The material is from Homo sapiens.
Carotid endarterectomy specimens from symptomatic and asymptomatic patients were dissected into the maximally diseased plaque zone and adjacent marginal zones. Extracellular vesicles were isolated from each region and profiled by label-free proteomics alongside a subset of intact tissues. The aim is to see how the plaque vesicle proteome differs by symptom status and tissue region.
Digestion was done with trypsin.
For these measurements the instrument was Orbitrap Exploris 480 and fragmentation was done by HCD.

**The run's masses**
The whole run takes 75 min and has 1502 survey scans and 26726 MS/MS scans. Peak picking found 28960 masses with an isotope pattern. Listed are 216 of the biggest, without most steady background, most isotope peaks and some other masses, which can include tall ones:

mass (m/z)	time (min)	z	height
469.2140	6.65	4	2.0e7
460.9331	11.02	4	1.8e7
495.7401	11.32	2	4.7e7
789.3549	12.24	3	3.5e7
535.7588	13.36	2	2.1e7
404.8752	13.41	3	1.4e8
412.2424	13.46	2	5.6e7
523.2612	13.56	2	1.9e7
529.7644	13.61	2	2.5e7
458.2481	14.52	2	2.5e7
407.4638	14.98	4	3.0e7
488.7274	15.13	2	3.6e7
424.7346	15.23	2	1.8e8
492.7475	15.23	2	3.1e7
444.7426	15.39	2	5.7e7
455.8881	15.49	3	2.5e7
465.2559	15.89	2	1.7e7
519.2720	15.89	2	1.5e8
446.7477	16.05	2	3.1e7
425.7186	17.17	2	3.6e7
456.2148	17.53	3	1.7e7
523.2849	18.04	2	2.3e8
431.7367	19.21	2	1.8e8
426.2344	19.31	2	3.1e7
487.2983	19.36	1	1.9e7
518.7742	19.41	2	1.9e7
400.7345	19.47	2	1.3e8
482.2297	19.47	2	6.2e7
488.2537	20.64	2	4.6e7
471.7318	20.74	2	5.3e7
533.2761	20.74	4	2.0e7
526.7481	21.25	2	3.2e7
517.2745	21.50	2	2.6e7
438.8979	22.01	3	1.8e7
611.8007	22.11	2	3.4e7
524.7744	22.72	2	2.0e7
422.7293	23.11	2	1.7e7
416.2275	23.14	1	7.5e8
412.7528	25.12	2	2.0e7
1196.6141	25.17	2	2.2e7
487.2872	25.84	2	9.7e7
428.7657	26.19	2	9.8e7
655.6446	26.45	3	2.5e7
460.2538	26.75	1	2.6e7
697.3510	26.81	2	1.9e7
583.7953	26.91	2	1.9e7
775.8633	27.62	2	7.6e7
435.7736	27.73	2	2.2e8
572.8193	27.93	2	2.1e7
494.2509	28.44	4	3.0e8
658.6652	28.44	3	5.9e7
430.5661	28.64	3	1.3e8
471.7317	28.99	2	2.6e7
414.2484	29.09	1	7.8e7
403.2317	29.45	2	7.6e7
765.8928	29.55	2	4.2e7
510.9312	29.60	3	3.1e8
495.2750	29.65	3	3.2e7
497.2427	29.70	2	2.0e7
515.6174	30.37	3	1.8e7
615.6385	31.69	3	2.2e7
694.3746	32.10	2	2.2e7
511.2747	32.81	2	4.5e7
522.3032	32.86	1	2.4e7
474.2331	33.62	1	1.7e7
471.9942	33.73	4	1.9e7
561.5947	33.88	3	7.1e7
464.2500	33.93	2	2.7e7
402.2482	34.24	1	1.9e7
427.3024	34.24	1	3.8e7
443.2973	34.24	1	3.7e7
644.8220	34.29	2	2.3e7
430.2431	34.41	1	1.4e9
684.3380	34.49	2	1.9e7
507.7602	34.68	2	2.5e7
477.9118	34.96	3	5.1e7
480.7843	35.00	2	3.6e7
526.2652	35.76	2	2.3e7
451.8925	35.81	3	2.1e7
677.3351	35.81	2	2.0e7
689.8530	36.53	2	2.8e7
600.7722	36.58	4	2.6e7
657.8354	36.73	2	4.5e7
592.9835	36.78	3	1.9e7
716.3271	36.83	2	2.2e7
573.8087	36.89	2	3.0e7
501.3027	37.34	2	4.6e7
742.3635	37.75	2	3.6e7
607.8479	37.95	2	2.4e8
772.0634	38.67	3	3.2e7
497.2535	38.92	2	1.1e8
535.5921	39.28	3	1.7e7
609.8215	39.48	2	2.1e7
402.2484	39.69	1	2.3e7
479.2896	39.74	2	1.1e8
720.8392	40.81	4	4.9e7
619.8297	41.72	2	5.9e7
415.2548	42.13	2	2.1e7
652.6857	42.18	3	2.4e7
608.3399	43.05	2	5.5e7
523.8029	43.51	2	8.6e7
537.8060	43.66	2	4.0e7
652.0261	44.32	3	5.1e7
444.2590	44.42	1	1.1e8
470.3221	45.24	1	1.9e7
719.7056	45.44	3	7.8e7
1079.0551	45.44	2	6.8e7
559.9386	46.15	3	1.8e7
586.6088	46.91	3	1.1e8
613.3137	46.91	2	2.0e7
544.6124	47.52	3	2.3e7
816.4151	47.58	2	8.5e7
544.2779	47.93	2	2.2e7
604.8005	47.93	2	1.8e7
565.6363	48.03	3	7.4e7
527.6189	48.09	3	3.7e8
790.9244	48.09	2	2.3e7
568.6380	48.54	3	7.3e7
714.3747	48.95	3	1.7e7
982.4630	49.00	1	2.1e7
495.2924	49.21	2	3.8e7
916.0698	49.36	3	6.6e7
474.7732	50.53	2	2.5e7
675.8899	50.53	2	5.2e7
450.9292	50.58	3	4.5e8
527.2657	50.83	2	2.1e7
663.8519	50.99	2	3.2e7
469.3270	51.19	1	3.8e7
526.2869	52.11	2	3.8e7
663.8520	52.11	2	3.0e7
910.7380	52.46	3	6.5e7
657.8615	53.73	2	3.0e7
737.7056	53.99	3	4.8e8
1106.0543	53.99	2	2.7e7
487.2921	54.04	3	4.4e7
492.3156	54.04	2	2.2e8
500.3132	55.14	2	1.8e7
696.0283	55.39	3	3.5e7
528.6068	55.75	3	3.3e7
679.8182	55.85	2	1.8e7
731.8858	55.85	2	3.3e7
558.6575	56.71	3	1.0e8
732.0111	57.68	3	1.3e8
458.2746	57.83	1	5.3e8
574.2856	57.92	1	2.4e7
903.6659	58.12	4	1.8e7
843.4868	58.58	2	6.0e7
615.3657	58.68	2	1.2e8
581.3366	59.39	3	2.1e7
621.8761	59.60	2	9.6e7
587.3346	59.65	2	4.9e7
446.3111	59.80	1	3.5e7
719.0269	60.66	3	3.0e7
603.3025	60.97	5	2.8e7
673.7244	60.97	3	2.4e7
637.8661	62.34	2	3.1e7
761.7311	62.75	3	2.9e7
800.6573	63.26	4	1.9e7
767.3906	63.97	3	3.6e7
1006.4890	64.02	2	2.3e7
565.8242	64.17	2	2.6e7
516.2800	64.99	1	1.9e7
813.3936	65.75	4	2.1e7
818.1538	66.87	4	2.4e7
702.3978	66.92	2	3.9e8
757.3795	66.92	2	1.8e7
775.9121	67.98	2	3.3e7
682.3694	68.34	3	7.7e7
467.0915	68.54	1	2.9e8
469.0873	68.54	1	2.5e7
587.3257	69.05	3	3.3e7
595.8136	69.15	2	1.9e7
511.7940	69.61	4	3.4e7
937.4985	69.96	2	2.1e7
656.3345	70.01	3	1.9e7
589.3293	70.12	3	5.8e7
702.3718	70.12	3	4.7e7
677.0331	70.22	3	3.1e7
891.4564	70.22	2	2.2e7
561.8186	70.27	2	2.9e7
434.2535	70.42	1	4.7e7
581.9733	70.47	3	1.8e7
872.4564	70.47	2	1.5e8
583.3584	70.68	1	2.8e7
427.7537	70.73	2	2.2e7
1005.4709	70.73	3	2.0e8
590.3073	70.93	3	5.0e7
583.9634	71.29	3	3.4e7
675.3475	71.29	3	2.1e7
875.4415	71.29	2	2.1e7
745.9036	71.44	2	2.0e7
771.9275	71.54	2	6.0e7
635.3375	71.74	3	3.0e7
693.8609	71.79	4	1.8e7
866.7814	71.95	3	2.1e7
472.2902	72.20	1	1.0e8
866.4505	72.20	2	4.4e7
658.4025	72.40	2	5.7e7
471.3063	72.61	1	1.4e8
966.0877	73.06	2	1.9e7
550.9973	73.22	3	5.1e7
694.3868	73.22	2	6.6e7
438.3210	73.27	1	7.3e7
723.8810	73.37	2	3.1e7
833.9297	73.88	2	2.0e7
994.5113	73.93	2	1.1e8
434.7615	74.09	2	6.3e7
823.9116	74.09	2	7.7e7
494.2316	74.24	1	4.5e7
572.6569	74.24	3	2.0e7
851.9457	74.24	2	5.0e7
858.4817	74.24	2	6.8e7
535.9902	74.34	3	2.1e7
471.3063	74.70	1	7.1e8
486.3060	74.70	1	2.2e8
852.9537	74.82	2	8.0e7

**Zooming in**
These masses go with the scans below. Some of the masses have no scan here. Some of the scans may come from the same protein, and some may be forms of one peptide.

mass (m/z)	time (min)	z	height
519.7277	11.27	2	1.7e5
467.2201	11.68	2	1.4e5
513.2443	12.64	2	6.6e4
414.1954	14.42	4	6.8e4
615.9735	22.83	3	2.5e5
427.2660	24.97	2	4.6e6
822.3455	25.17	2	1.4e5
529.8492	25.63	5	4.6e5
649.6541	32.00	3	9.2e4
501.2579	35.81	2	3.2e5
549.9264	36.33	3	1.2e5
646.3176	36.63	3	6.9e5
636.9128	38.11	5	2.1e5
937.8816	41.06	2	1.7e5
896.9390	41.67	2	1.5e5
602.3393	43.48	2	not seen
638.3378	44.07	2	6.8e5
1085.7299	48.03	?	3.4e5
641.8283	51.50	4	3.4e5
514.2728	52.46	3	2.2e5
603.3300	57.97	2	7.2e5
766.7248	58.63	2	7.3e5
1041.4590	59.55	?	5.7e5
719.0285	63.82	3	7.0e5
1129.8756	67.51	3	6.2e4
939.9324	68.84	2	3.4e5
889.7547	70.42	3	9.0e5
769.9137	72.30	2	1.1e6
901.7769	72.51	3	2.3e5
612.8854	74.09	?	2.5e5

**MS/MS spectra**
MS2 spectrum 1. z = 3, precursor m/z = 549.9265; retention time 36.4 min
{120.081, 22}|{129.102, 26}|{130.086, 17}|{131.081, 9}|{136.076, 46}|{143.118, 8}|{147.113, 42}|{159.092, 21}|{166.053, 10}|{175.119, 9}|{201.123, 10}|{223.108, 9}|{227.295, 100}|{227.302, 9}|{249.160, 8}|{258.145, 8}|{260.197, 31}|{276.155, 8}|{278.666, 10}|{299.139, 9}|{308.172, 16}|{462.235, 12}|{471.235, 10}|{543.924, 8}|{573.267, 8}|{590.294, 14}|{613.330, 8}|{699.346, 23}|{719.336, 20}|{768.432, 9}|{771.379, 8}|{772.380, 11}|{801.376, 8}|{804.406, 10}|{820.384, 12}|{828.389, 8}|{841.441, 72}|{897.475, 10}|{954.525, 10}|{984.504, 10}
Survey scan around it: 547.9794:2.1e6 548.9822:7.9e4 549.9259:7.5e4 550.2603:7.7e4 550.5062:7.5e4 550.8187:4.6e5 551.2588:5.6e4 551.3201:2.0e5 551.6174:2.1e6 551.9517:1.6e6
Proposed peptide: AVHYLDETEQWEK - very high
Ions assigned:
mz,ion
129.102,y1-H2O
130.086,y1-NH3
136.076,immonium Y
143.118,a2
147.113,y1
159.092,immonium W
223.108,y3-NH3 2+
258.145,y2-H2O
276.155,y2
308.172,b3
462.235,y3
471.235,b4
543.924,precursor-H2O 3+
573.267,y4-NH3
590.294,y4
699.346,b6
719.336,y5
820.384,y6
828.389,b7

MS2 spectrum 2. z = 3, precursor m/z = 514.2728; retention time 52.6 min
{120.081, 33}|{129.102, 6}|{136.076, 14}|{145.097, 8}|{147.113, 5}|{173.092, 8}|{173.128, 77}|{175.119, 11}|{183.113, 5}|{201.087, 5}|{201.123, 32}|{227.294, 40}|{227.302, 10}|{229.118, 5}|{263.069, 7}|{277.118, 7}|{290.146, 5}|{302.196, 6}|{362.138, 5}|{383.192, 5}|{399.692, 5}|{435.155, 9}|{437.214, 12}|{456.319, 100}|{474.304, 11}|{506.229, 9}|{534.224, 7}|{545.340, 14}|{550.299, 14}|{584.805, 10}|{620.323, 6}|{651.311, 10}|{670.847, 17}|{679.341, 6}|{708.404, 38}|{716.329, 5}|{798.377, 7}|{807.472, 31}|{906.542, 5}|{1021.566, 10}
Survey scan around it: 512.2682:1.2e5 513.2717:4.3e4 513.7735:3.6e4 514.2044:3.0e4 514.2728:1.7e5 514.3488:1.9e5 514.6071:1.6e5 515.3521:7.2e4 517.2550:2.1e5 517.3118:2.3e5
Proposed peptide: TVTAM(+15.99)DVVYALK(+58.01)R - moderate
Ions assigned:
mz,ion
136.076,immonium Y
145.097,internal TA-CO
173.092,internal TA
173.128,a2
175.119,y1
183.113,b2-H2O
201.123,b2
263.069,internal M(+15.99)D
362.138,internal M(+15.99)DV
435.155,internal TAM(+15.99)D
474.304,y3
545.340,y4
584.805,y9 2+
620.323,y10 2+
670.847,y11 2+
708.404,y5
716.329,b7-H2O
807.472,y6
906.542,y7
1021.566,y8

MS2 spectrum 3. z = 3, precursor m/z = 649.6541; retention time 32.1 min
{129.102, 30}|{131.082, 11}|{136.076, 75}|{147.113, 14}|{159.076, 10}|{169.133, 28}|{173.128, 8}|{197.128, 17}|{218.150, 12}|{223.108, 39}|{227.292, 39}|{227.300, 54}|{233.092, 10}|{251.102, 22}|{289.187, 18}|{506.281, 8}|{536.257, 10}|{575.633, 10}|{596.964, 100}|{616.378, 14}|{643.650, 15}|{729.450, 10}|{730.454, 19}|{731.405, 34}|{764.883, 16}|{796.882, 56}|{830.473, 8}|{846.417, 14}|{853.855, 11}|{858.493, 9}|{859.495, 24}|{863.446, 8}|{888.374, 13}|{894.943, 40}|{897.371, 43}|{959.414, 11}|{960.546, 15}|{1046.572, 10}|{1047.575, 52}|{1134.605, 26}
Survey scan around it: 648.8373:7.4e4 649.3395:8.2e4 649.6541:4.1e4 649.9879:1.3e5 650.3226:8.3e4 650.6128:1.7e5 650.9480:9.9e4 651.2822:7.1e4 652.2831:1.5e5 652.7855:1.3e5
Proposed peptide: GTPVAQM(+15.99)TEDAVDAERLK - high
Ions assigned:
mz,ion
129.102,y1-H2O
131.082,a2
147.113,y1
159.076,b2
596.964,y16 3+
616.378,y5
643.650,precursor-H2O 3+
731.405,y6
764.883,y14-CH4SO 2+
796.882,y14 2+
830.473,y7
846.417,y15 2+
894.943,y16 2+

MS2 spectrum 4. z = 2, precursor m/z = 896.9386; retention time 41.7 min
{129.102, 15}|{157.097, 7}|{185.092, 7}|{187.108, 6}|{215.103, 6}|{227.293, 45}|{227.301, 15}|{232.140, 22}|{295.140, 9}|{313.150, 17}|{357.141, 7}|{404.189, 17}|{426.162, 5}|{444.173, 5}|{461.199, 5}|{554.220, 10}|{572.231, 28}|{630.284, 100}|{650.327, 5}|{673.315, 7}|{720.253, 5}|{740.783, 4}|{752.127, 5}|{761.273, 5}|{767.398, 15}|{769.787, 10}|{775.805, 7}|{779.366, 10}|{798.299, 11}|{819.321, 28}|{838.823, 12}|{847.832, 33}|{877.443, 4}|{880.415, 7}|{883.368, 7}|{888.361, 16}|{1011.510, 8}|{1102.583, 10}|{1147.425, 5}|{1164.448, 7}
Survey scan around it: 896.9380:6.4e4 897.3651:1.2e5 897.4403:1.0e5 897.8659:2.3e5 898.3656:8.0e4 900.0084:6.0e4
Proposed peptide: SGDPSQPLLPQHSSLET - high
Ions assigned:
mz,ion
357.141,b4
426.162,b5-H2O
444.173,b5
554.220,b6-H2O
572.231,b6
673.315,y6
767.398,y14 2+
877.443,b9-H2O
880.415,y8-H2O
1011.510,y9

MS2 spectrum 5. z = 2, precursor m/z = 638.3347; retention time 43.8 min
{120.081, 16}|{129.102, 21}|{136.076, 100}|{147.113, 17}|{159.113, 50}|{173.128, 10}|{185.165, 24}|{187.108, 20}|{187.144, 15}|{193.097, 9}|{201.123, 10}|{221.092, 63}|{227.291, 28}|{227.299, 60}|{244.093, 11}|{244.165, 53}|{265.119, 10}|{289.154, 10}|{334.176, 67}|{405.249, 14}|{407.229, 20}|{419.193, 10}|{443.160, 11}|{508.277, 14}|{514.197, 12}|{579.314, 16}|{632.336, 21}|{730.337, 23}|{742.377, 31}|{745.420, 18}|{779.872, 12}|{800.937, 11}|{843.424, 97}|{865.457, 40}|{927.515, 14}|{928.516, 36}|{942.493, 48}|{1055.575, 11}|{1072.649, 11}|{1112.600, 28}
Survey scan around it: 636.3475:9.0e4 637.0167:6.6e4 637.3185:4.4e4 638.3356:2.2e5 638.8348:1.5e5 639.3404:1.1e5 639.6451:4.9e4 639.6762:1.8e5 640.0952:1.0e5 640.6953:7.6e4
Proposed peptide: YGLVTYATYPK - very high
Ions assigned:
mz,ion
129.102,y1-H2O
136.076,immonium Y
147.113,y1
173.128,internal VT-CO
193.097,a2
201.123,internal VT
221.092,b2
244.165,y2
265.119,internal TY
334.176,b3
407.229,y3
508.277,y4
579.314,y5
742.377,y6
843.424,y7
942.493,y8
1055.575,y9
1112.600,y10

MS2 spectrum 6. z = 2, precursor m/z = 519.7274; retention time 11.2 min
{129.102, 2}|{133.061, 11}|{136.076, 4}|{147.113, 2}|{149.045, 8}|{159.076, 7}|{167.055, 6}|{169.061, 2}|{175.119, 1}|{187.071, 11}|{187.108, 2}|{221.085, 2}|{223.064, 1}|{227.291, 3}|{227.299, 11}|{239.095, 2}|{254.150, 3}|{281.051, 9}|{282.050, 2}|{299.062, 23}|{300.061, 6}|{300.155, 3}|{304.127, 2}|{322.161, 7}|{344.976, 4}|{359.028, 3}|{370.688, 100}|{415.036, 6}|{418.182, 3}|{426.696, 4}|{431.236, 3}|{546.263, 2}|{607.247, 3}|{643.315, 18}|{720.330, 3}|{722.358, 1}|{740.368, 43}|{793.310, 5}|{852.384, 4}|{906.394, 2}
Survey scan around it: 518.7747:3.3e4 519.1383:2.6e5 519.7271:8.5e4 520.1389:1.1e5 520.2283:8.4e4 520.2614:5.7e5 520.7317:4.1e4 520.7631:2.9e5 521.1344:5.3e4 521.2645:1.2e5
Proposed peptide: DAPDHQELN - very low
Ions assigned:
mz,ion
133.061,y1
159.076,a2
169.061,b2-H2O
187.071,b2
418.182,y7-NH3 2+
426.696,y7 2+
793.310,b7
852.384,y7
906.394,b8

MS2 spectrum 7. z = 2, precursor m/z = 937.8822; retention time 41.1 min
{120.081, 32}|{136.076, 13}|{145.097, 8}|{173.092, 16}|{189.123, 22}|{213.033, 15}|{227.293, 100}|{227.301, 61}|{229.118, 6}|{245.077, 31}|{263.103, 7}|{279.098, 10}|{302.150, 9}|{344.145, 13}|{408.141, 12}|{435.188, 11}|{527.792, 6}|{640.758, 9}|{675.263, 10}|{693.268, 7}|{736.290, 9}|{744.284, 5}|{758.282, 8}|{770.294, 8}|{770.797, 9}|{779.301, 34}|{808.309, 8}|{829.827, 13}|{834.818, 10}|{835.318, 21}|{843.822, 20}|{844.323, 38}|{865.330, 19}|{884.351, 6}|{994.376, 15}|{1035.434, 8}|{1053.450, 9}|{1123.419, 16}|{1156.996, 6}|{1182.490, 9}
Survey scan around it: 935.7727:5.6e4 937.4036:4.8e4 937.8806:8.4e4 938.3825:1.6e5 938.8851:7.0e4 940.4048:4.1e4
Proposed peptide: ATFDEEEGRDEYDEVA - high
Ions assigned:
mz,ion
120.081,immonium F
136.076,immonium Y
145.097,a2
173.092,b2
189.123,y2
302.150,b3-H2O
344.145,internal DEV
408.141,internal DEY
435.188,b4
675.263,b6-H2O
693.268,b6
770.294,b13-H2O 2+
770.797,b13-H2O 2+ iso1
779.301,b13 2+
834.818,b14-H2O 2+
843.822,b14 2+
844.323,b14 2+ iso1
884.351,b15-H2O 2+
1035.434,b9
1053.450,y9
1182.490,y10

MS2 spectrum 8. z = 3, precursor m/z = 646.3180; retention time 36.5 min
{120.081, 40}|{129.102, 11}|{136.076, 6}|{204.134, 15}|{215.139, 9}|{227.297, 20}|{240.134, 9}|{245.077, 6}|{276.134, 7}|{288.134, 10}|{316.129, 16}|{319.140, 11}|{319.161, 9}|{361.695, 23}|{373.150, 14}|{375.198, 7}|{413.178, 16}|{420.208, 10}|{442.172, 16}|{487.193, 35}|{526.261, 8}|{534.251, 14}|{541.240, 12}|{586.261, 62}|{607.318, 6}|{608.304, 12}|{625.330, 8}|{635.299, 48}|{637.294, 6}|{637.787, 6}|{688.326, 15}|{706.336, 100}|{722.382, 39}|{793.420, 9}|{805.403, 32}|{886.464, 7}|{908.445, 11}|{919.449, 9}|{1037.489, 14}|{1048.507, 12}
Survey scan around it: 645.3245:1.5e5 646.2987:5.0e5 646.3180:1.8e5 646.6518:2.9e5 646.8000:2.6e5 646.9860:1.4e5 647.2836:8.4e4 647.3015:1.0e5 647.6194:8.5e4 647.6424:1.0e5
Proposed peptide: QKPDGVFQEDAPVIHQE - very high
Ions assigned:
mz,ion
120.081,b2-H2O 2+
240.134,b2-NH3
245.077,internal ED
276.134,internal FQ
361.695,y6 2+
413.178,y3
526.261,b5
607.318,b6-H2O
608.304,b6-NH3
625.330,b6
722.382,y6
793.420,y7
908.445,y8
1037.489,y9

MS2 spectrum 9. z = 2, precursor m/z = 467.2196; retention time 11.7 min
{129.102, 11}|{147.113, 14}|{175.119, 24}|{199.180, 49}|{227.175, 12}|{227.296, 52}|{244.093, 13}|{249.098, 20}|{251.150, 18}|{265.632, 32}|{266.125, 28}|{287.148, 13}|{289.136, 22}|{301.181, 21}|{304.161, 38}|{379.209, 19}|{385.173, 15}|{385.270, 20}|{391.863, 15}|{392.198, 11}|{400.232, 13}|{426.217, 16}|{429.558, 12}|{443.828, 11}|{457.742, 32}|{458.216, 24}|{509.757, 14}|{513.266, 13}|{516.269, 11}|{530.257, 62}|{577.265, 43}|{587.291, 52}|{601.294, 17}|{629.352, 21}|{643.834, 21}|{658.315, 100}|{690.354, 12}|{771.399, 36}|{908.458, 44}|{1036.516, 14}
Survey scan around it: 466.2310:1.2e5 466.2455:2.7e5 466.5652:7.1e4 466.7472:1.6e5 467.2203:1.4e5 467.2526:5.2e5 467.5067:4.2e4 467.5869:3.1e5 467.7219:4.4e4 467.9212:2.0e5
Proposed peptide: QDLPDAM(+15.99)K - very low; or QDLP(+15.99)DAMK - very low
Ions assigned, assuming the first:
mz,ion
129.102,y1-H2O
147.113,y1
244.093,b2
289.136,y5 2+
458.216,precursor-H2O 2+
513.266,y5-CH4SO
577.265,y5
690.354,y6

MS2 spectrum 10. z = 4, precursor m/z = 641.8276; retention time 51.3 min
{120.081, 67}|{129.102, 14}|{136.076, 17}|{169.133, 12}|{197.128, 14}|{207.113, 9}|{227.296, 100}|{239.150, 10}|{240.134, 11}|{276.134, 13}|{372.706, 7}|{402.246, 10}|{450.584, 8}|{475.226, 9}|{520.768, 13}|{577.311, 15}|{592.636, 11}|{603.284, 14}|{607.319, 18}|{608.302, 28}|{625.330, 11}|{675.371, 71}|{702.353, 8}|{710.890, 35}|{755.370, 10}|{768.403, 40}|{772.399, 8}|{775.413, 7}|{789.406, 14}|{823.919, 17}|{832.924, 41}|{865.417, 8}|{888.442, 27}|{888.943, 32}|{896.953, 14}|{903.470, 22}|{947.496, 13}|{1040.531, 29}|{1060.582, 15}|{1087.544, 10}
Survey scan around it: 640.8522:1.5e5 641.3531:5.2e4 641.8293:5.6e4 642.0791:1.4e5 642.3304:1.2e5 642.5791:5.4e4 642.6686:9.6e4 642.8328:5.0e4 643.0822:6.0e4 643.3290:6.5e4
Compared with scan 8, this peptide measures about 627.35 Da heavier. Shared peaks include that scan's b6. Shifted by that mass, divided by the ion's charge: scan 8's y3 to 1040.531 (y9 here), y6 2+ to 675.371 (y12 2+ here).
Proposed peptide: QKPDGVFQEDAPVIHQEMIGGLR - very high
Ions assigned:
mz,ion
120.081,b2-H2O 2+
169.133,internal PV-CO
197.128,internal PV
239.150,b2-H2O
240.134,b2-NH3
276.134,internal FQ
402.246,y4
450.584,y12 3+
520.768,y9 2+
577.311,y10 2+
607.319,b6-H2O
608.302,b6-NH3
625.330,b6
675.371,y12 2+
710.890,y13 2+
755.370,b7-NH3
768.403,y14 2+
772.399,b7
775.413,y7
823.919,y15-H2O 2+
832.924,y15 2+
888.442,y16-NH3 2+
888.943,y16-NH3 2+ iso1
896.953,y16 2+
903.470,y8
1040.531,y9

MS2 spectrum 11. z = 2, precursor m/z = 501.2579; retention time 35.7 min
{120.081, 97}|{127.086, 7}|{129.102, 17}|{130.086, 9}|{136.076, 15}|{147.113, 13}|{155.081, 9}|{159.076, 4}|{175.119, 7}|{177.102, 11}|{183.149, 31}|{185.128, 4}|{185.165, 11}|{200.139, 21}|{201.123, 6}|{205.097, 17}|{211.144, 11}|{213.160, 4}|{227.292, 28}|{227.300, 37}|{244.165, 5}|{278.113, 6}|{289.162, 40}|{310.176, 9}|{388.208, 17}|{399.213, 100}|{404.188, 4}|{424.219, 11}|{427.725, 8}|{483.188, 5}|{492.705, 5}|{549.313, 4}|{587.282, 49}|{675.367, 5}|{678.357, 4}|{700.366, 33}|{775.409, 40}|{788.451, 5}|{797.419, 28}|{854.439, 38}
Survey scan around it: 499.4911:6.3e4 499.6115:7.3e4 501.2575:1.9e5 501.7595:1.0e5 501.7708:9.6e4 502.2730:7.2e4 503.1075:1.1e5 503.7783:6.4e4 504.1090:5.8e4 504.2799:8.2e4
Proposed peptide: FGPIYNYK - very high
Ions assigned:
mz,ion
120.081,immonium F
127.086,internal GP-CO
129.102,y1-H2O
130.086,y1-NH3
136.076,immonium Y
147.113,y1
155.081,internal GP
177.102,a2
183.149,internal PI-CO
205.097,b2
211.144,internal PI
278.113,internal YN
310.176,y2
399.213,y6 2+
424.219,y3
427.725,y7 2+
587.282,y4
700.366,y5
797.419,y6
854.439,y7

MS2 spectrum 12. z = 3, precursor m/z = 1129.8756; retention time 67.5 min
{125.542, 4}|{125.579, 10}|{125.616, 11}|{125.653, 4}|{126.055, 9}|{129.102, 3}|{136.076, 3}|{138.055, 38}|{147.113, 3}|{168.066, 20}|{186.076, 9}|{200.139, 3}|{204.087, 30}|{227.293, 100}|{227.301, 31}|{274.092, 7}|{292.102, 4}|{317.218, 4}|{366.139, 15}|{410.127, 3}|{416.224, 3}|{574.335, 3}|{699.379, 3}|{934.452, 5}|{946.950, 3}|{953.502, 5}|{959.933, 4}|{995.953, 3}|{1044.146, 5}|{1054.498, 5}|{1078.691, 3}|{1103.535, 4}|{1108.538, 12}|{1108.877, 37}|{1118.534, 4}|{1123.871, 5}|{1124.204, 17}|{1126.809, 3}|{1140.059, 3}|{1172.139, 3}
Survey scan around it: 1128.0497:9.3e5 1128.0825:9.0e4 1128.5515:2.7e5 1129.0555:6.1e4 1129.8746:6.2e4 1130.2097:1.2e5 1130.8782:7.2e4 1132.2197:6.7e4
Proposed peptide: NLSQILSDREEIAHNM(+15.99)QSTLDDATDAWGIK - low
Ions assigned:
mz,ion
129.102,y1-H2O
147.113,y1
200.139,a2
317.218,y3
574.335,y5
934.452,b16 2+
959.933,y17 2+
1108.538,precursor-CH4SO 3+
1108.877,precursor-CH4SO 3+ iso1
1123.871,precursor-H2O 3+
1124.204,precursor-NH3 3+
1140.059,b20-H2O 2+

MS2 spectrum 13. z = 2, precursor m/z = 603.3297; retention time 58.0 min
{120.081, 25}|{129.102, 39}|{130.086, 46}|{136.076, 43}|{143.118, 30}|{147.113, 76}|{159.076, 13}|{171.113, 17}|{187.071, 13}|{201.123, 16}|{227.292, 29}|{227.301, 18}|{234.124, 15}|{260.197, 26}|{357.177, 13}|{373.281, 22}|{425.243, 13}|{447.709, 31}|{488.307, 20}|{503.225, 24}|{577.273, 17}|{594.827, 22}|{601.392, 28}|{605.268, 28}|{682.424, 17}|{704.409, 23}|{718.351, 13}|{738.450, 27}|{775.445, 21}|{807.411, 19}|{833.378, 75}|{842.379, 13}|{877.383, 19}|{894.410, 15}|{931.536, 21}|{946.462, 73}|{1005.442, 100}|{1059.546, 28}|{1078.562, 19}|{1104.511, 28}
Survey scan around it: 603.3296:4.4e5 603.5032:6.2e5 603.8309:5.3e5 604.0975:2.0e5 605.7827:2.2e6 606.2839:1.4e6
Proposed peptide: (-17.03)-QLDQHLDLLK - very high
Ions assigned:
mz,ion
129.102,y1-H2O
130.086,y1-NH3
147.113,y1
260.197,y2
357.177,internal LDQ
373.281,y3
425.243,y7-NH3 2+
488.307,y4
577.273,a5
601.392,y5
605.268,b5
718.351,b6
738.450,y6
833.378,b7
946.462,b8
1059.546,b9

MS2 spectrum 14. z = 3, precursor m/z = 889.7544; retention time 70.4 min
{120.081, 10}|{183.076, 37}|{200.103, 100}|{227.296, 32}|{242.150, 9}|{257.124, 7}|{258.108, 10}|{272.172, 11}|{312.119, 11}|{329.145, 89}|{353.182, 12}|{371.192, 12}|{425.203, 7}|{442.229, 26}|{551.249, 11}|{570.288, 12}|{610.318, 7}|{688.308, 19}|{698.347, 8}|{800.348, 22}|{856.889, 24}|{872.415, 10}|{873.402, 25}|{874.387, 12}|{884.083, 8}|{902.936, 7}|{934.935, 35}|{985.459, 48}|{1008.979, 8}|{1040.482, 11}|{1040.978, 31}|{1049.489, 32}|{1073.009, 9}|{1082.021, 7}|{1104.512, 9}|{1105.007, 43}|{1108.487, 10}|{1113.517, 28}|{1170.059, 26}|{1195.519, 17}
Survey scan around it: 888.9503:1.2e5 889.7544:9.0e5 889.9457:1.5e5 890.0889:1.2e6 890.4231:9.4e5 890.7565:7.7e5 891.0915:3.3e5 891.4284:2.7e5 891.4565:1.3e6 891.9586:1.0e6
Proposed peptide: AQELQQTGVLGAFESSFWHM(+15.99)QEK - very high
Ions assigned:
mz,ion
120.081,immonium F
183.076,b2-NH3
200.103,b2
242.150,internal LQ
257.124,internal QQ
258.108,internal QE
312.119,b3-NH3
329.145,b3
353.182,internal QEL-H2O
371.192,internal QEL
425.203,b4-NH3
442.229,b4
551.249,y4
570.288,b5
688.308,y5
698.347,b6
800.348,y13 2+
856.889,y14 2+
874.387,y6
884.083,precursor-NH3 3+
902.936,y16-CH4SO 2+
934.935,y16 2+
985.459,y17 2+
1040.482,y18-H2O 2+
1040.978,y18-NH3 2+
1049.489,y18 2+
1104.512,y19-H2O 2+
1105.007,y19-NH3 2+
1108.487,y8
1113.517,y19 2+
1170.059,y20 2+
1195.519,y9

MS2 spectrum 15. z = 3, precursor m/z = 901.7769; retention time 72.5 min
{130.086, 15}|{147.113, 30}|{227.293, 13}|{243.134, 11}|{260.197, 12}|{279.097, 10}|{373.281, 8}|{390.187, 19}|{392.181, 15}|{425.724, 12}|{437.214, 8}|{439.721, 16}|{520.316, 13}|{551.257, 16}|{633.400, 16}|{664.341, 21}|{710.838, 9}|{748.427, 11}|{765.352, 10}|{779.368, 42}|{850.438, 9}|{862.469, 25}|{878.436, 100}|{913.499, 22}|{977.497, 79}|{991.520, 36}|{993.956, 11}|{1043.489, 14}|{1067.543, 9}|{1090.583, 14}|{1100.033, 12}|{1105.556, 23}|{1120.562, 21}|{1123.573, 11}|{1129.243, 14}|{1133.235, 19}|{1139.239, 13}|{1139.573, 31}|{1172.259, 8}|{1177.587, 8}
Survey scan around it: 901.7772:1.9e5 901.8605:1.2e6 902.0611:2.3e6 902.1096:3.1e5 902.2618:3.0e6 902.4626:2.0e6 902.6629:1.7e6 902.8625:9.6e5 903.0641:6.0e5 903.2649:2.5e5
Proposed peptide: DYLLLVM(+15.99)EGTDDGRLLEYDTVTR - low
Ions assigned:
mz,ion
279.097,b2
392.181,b3
993.956,y17 2+
1043.489,y18 2+
1100.033,y19 2+

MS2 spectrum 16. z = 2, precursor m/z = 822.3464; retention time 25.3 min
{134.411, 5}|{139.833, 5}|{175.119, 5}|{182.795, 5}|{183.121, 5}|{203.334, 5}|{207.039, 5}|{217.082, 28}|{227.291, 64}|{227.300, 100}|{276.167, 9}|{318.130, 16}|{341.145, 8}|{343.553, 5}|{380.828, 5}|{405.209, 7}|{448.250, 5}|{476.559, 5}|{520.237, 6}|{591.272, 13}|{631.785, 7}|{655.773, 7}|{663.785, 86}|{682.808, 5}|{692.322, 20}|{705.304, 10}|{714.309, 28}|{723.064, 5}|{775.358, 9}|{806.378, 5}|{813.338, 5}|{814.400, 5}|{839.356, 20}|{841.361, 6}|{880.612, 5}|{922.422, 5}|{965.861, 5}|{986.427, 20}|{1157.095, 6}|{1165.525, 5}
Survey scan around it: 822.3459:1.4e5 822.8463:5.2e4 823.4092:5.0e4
Proposed peptide: SETPDQFM(+15.99)TADETR - very high
Ions assigned:
mz,ion
175.119,y1
217.082,b2
276.167,y2
318.130,b3
341.145,internal PDQ
405.209,y3
520.237,y4
591.272,y5
631.785,y11-CH4SO 2+
663.785,y11 2+
692.322,y6
705.304,y12-H2O 2+
714.309,y12 2+
775.358,y7-CH4SO
813.338,precursor-H2O 2+
839.356,y7
922.422,y8-CH4SO
986.427,y8

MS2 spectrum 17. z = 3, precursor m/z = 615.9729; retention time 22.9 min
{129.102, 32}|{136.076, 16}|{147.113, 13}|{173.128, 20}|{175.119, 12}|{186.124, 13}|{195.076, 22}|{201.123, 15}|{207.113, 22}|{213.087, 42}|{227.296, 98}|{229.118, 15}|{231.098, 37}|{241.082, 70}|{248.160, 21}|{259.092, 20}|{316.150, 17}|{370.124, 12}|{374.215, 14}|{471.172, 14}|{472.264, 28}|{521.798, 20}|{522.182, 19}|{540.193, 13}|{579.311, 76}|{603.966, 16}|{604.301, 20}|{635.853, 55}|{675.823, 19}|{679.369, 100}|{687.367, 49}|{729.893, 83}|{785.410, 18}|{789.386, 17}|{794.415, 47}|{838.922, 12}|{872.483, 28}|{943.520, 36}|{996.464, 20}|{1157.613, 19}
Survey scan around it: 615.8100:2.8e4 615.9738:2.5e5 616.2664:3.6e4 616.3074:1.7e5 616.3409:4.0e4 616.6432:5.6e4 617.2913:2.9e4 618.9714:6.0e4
Proposed peptide: EEETSIDVAGKPNEVTK - very high
Ions assigned:
mz,ion
129.102,y1-H2O
147.113,y1
173.128,internal SI-CO
186.124,internal GK
201.123,internal SI
229.118,internal ID
231.098,a2
241.082,b2-H2O
248.160,y2
259.092,b2
316.150,internal SID
370.124,b3-H2O
471.172,b4-H2O
472.264,y9 2+
521.798,y10 2+
579.311,y11 2+
635.853,y12 2+
679.369,y13 2+
687.367,y6
729.893,y14 2+
785.410,y15-H2O 2+
794.415,y15 2+
872.483,y8
943.520,y9
1157.613,y11

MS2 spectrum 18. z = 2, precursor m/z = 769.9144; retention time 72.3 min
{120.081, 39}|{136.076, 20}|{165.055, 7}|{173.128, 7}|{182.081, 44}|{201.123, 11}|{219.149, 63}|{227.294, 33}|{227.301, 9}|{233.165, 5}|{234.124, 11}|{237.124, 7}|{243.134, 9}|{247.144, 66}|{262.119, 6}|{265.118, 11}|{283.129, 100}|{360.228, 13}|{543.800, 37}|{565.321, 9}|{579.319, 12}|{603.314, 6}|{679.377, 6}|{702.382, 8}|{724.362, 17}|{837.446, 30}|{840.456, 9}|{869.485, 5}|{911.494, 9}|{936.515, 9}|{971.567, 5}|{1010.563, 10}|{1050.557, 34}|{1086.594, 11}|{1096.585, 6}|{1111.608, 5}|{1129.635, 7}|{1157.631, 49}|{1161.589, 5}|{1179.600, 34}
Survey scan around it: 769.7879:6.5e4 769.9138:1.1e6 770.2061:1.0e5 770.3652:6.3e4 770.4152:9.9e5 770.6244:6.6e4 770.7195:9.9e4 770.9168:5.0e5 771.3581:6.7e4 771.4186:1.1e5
Proposed peptide: VFLENVIRDAVTY - very high
Ions assigned:
mz,ion
120.081,immonium F
136.076,immonium Y
173.128,internal VT-CO
182.081,y1
201.123,internal VT
219.149,a2
243.134,internal LE
247.144,b2
265.118,y2-H2O
283.129,y2
360.228,b3
543.800,b9 2+
579.319,b10 2+
603.314,b5
679.377,b12 2+
702.382,b6
724.362,y6
837.446,y7
936.515,y8
971.567,b8
1050.557,y9
1086.594,b9
1129.635,a10
1157.631,b10
1161.589,y10-H2O
1179.600,y10

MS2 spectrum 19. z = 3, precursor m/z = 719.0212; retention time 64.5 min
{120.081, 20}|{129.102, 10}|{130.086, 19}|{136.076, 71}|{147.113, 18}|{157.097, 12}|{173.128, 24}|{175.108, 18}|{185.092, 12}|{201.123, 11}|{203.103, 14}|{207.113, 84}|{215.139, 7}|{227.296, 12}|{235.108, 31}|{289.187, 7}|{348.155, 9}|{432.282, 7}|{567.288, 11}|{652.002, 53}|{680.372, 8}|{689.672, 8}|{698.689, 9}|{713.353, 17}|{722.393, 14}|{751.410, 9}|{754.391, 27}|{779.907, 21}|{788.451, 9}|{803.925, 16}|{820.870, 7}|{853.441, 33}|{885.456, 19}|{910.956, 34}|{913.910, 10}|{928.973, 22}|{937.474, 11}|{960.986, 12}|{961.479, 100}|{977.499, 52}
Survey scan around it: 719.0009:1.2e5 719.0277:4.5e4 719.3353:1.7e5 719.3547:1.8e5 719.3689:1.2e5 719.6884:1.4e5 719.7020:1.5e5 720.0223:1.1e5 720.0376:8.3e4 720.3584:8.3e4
Proposed peptide: AYTNFDAERDALNIETAIK - high
Ions assigned:
mz,ion
120.081,immonium F
129.102,y1-H2O
130.086,y1-NH3
136.076,immonium Y
147.113,y1
207.113,a2
235.108,b2
432.282,y4
713.353,precursor-NH3 3+
722.393,y13 2+
779.907,y14 2+
788.451,y7
853.441,y15 2+
960.986,y17 2+

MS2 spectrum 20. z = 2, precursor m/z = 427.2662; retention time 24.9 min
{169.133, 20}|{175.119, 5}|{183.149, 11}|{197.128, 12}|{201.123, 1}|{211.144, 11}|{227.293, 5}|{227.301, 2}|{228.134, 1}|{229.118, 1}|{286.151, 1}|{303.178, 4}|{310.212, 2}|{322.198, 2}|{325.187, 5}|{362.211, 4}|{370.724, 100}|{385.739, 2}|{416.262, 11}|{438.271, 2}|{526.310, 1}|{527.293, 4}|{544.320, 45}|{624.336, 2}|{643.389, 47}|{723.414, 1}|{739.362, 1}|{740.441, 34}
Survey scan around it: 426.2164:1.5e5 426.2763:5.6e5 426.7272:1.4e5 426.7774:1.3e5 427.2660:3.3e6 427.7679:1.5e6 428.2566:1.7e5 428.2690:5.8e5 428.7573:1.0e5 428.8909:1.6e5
Proposed peptide: LPVQLQR - high; or IPVQLQR - very low
Ions assigned, assuming the first:
mz,ion
169.133,internal PV-CO
175.119,y1
183.149,a2
197.128,internal PV
211.144,b2
228.134,internal VQ
286.151,y2-NH3
303.178,y2
310.212,b3
322.198,y5 2+
325.187,internal PVQ
362.211,y6-NH3 2+
370.724,y6 2+
416.262,y3
438.271,b4
526.310,y4-H2O
527.293,y4-NH3
544.320,y4
643.389,y5
723.414,y6-NH3
740.441,y6

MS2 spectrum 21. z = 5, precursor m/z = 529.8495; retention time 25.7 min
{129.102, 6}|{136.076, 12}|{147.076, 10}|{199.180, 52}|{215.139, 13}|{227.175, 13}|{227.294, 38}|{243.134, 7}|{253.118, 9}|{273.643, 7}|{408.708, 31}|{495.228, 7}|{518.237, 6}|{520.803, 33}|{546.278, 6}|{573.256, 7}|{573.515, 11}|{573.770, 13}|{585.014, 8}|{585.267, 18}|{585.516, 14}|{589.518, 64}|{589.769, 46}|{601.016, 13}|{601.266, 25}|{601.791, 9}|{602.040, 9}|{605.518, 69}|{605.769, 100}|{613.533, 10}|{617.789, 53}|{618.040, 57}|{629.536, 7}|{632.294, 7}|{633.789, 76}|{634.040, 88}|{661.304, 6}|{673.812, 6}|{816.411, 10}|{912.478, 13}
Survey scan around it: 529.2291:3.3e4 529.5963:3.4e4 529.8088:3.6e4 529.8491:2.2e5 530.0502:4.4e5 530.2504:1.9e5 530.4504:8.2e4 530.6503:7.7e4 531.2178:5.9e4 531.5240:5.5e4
Proposed peptide: unknown

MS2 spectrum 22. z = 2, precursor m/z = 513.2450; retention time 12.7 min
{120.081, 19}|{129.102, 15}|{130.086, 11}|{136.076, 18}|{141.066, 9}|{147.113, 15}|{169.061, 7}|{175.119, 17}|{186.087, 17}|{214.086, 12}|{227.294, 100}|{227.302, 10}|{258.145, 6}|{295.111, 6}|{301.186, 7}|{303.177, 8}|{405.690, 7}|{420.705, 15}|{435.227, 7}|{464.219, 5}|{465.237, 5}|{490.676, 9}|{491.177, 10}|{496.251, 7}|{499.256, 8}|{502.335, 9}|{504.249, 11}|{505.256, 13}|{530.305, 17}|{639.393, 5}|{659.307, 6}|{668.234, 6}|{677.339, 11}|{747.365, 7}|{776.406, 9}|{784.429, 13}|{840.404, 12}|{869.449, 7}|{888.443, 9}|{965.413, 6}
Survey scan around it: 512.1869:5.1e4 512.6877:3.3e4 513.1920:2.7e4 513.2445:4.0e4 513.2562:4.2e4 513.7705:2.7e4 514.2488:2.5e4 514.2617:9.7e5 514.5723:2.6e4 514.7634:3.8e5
Proposed peptide: ANYM(+15.99)NLQR - very high
Ions assigned:
mz,ion
136.076,immonium Y
169.061,b2-NH3
175.119,y1
186.087,b2
303.177,y2
420.705,y6 2+
530.305,y4
677.339,y5
776.406,y6-CH4SO
840.404,y6

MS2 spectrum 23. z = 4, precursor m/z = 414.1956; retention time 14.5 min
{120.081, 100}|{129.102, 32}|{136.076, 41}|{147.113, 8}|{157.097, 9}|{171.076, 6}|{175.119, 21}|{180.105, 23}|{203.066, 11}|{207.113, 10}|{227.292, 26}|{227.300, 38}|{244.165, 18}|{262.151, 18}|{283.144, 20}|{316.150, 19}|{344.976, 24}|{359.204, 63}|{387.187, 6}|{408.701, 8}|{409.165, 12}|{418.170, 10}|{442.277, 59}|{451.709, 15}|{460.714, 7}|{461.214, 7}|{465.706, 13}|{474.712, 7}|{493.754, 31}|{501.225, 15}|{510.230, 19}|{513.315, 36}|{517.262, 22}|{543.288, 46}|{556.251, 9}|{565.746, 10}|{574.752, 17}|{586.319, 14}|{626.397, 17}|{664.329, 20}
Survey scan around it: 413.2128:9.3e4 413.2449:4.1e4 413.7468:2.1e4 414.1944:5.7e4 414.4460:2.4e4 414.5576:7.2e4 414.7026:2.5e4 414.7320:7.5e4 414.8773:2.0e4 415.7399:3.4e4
Proposed peptide: ESSSHHP(+15.99)GIAEFPSR - moderate
Ions assigned:
mz,ion
120.081,immonium F
175.119,y1
180.105,y3 2+
262.151,y2
359.204,y3
409.165,b8-H2O 2+
418.170,b8 2+
465.706,b9-H2O 2+
474.712,b9 2+
501.225,b10-H2O 2+
510.230,b10 2+
565.746,b11-H2O 2+
574.752,b11 2+

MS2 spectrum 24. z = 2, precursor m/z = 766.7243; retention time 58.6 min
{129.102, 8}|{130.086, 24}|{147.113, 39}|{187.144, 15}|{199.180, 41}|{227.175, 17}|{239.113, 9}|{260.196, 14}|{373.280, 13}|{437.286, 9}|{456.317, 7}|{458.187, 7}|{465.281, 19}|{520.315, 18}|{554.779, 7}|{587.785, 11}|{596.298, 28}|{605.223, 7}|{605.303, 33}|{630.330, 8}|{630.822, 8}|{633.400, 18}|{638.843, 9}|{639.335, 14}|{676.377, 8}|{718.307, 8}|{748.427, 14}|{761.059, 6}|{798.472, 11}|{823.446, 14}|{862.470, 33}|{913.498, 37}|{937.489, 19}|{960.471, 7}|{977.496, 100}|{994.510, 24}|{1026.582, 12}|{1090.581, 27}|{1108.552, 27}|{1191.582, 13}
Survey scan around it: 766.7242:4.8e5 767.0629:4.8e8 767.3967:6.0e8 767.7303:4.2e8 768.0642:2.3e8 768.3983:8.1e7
Proposed peptide: no confident match

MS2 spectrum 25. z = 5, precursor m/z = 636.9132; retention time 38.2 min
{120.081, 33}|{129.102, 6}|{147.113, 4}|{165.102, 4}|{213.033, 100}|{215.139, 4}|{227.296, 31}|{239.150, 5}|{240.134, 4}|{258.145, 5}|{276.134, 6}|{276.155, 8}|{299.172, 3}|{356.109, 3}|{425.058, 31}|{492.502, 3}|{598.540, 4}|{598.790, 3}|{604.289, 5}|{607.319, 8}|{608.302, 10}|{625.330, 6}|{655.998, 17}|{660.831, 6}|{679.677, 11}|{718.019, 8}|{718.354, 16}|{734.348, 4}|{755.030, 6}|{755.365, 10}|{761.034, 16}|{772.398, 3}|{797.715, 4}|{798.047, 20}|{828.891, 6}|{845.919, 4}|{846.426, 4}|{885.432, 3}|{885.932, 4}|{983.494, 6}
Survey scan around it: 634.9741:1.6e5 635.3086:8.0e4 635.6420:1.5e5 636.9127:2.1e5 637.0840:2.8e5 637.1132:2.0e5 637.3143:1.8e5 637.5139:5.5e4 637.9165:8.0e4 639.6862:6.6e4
Against scan 10, this peptide measures about 616.25 Da heavier. The peaks in common include that scan's b6 and b7. Shifted by that mass, divided by the ion's charge: that scan's y9 2+ to 828.891 (y14 2+ here), y10 2+ to 885.432 (y15 2+ here), y12 2+ to 983.494 (y17 2+ here), y12 3+ to 655.998 (y17 3+ here).
Proposed peptide: QKPDGVFQEDAPVIHQEM(+15.99)IGGLRNNN(+0.98)EK - low; or QKPDGVFQEDAPVIHQEM(+15.99)IGGLRN(+0.98)NNEK - very low; or QKPDGVFQEDAPVIHQEM(+15.99)IGGLRNN(+0.98)NEK - very low; or QKPDGVFQEDAPVIHQ(+0.98)EM(+15.99)IGGLRNNNEK - very low
Ions assigned, assuming the first:
mz,ion
120.081,b2-H2O 2+
129.102,y1-H2O
147.113,y1
239.150,b2-H2O
240.134,b2-NH3
258.145,y2-H2O
276.155,y2
607.319,b6-H2O
608.302,b6-NH3
625.330,b6
655.998,y17 3+
679.677,y18 3+
718.019,y19 3+
718.354,y19 3+ iso1
755.365,b7-NH3
761.034,y20 3+
772.398,b7
828.891,y14 2+
885.432,y15 2+
885.932,y15 2+ iso1
983.494,y17 2+

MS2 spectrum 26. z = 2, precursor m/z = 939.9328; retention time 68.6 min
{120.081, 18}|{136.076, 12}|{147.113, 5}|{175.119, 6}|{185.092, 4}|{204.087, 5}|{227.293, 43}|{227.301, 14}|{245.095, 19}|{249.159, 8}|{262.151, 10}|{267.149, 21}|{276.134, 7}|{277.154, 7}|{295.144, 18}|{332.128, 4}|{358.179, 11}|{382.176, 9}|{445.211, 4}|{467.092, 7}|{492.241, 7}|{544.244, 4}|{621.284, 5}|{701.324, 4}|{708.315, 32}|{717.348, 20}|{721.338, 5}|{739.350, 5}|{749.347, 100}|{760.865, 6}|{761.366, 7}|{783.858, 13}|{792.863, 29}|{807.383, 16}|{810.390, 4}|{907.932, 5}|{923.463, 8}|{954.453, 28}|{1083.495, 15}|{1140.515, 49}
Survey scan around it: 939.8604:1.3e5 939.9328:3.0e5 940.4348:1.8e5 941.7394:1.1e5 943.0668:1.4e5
Proposed peptide: FFSPM(+15.99)LGEFVSETESR - high; or FFSP(+15.99)MLGEFVSETESR - very low
Ions assigned, assuming the first:
mz,ion
120.081,immonium F
175.119,y1
185.092,internal SP
245.095,internal PM(+15.99)
262.151,y2
267.149,a2
295.144,b2
332.128,internal SPM(+15.99)
358.179,internal PM(+15.99)L
382.176,b3
445.211,internal SPM(+15.99)L
492.241,y4
544.244,internal PM(+15.99)LGE
621.284,y5
708.315,y6
717.348,y13-CH4SO 2+
721.338,b6-H2O
739.350,b6
749.347,y13 2+
760.865,y14-CH4SO 2+
761.366,y14-CH4SO 2+ iso1
783.858,y14-H2O 2+
792.863,y14 2+
807.383,y7
907.932,precursor-CH4SO 2+
954.453,y8
1083.495,y9
1140.515,y10

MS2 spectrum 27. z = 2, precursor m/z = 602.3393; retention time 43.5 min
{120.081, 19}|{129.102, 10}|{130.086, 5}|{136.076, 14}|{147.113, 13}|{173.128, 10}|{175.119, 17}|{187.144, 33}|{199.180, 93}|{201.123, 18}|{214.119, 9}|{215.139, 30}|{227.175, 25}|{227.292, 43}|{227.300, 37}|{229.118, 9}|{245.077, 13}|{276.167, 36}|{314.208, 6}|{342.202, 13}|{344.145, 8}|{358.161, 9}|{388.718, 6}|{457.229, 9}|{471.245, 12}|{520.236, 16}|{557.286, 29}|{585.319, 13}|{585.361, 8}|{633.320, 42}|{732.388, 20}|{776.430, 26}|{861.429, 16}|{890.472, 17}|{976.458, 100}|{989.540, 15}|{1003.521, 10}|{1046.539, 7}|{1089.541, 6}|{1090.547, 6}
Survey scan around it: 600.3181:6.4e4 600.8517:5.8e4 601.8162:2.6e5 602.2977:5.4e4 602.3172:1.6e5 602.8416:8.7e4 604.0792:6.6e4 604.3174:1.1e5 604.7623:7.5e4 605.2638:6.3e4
Proposed peptide: TLVNPANVTFK - high
Ions assigned:
mz,ion
120.081,immonium F
129.102,y1-H2O
130.086,y1-NH3
147.113,y1
187.144,a2
215.139,b2
314.208,b3
388.718,y7 2+
776.430,y7
890.472,y8
989.540,y9
Probable second peptide in the scan: LIDEVIEDTR, 2+, precursor 601.82. Ions: y1 175.119, b2 227.175, y2 276.167, b3 342.202, b4 471.245, y4 520.236, y5 633.320, y6 732.388, y7 861.429, y8 976.458, y9 1089.541

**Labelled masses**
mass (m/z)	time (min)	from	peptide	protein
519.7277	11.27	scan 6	DAPDHQELN (only a guess)	C3, if the peptide is right
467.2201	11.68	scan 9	QDLPDAM(+15.99)K (only a guess)	ARF6, if the peptide is right
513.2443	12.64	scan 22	ANYM(+15.99)NLQR	C3
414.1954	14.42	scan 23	ESSSHHP(+15.99)GIAEFPSR (uncertain)	FGA, if the peptide is right
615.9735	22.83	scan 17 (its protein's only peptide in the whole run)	EEETSIDVAGKPNEVTK	SLC16A1 (rests on one peptide)
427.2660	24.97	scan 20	LPVQLQR	STOM (or a close relative)
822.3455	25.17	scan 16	SETPDQFM(+15.99)TADETR	CD44
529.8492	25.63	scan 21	unassigned	-
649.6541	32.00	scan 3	GTPVAQM(+15.99)TEDAVDAERLK	C3
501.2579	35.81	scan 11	FGPIYNYK	C4BPA
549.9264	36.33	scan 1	AVHYLDETEQWEK	C3
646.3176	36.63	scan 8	QKPDGVFQEDAPVIHQE	C3
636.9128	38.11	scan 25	QKPDGVFQEDAPVIHQEM(+15.99)IGGLRNNN(+0.98)EK (site uncertain)	C3
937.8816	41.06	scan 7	ATFDEEEGRDEYDEVA	SLC4A1
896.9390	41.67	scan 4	SGDPSQPLLPQHSSLET	SLC4A1
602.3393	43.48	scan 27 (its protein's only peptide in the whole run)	TLVNPANVTFK	LYPLA1 (rests on one peptide)
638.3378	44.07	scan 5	YGLVTYATYPK	CFB
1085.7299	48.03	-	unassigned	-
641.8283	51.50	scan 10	QKPDGVFQEDAPVIHQEMIGGLR	C3
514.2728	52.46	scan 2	TVTAM(+15.99)DVVYALK(+58.01)R (uncertain)	H4C1, if the peptide is right
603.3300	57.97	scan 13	(-17.03)-QLDQHLDLLK	LAMB2
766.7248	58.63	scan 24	unassigned	-
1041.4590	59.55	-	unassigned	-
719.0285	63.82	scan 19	AYTNFDAERDALNIETAIK	ANXA2 (or a close relative)
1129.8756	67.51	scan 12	NLSQILSDREEIAHNM(+15.99)QSTLDDATDAWGIK (uncertain)	STOM, if the peptide is right
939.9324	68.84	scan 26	FFSPM(+15.99)LGEFVSETESR (site uncertain)	FGA
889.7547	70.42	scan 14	AQELQQTGVLGAFESSFWHM(+15.99)QEK	LAMB2
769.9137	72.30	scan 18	VFLENVIRDAVTY	H4C1
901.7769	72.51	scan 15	DYLLLVM(+15.99)EGTDDGRLLEYDTVTR (uncertain)	APMAP, if the peptide is right
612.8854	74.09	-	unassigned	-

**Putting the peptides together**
- Scans 1, 3, 8, 10, 22 and 25: 6 peptides of Complement C3 (C3, P01024). These scans cover residues 984-1001, 1024-1036, 1112-1139 and 1178-1185 of its 1663 residues. Scan 6 may belong here too.
- Scans 4 and 7: 2 peptides of Band 3 anion transport protein (SLC4A1, P02730). These scans cover residues 181-197 and 893-908 of its 911 residues.
- Scans 13 and 14: 2 peptides of Laminin subunit beta-2 (LAMB2, P55268). These scans cover residues 1215-1237 and 1313-1322 of its 1798 residues.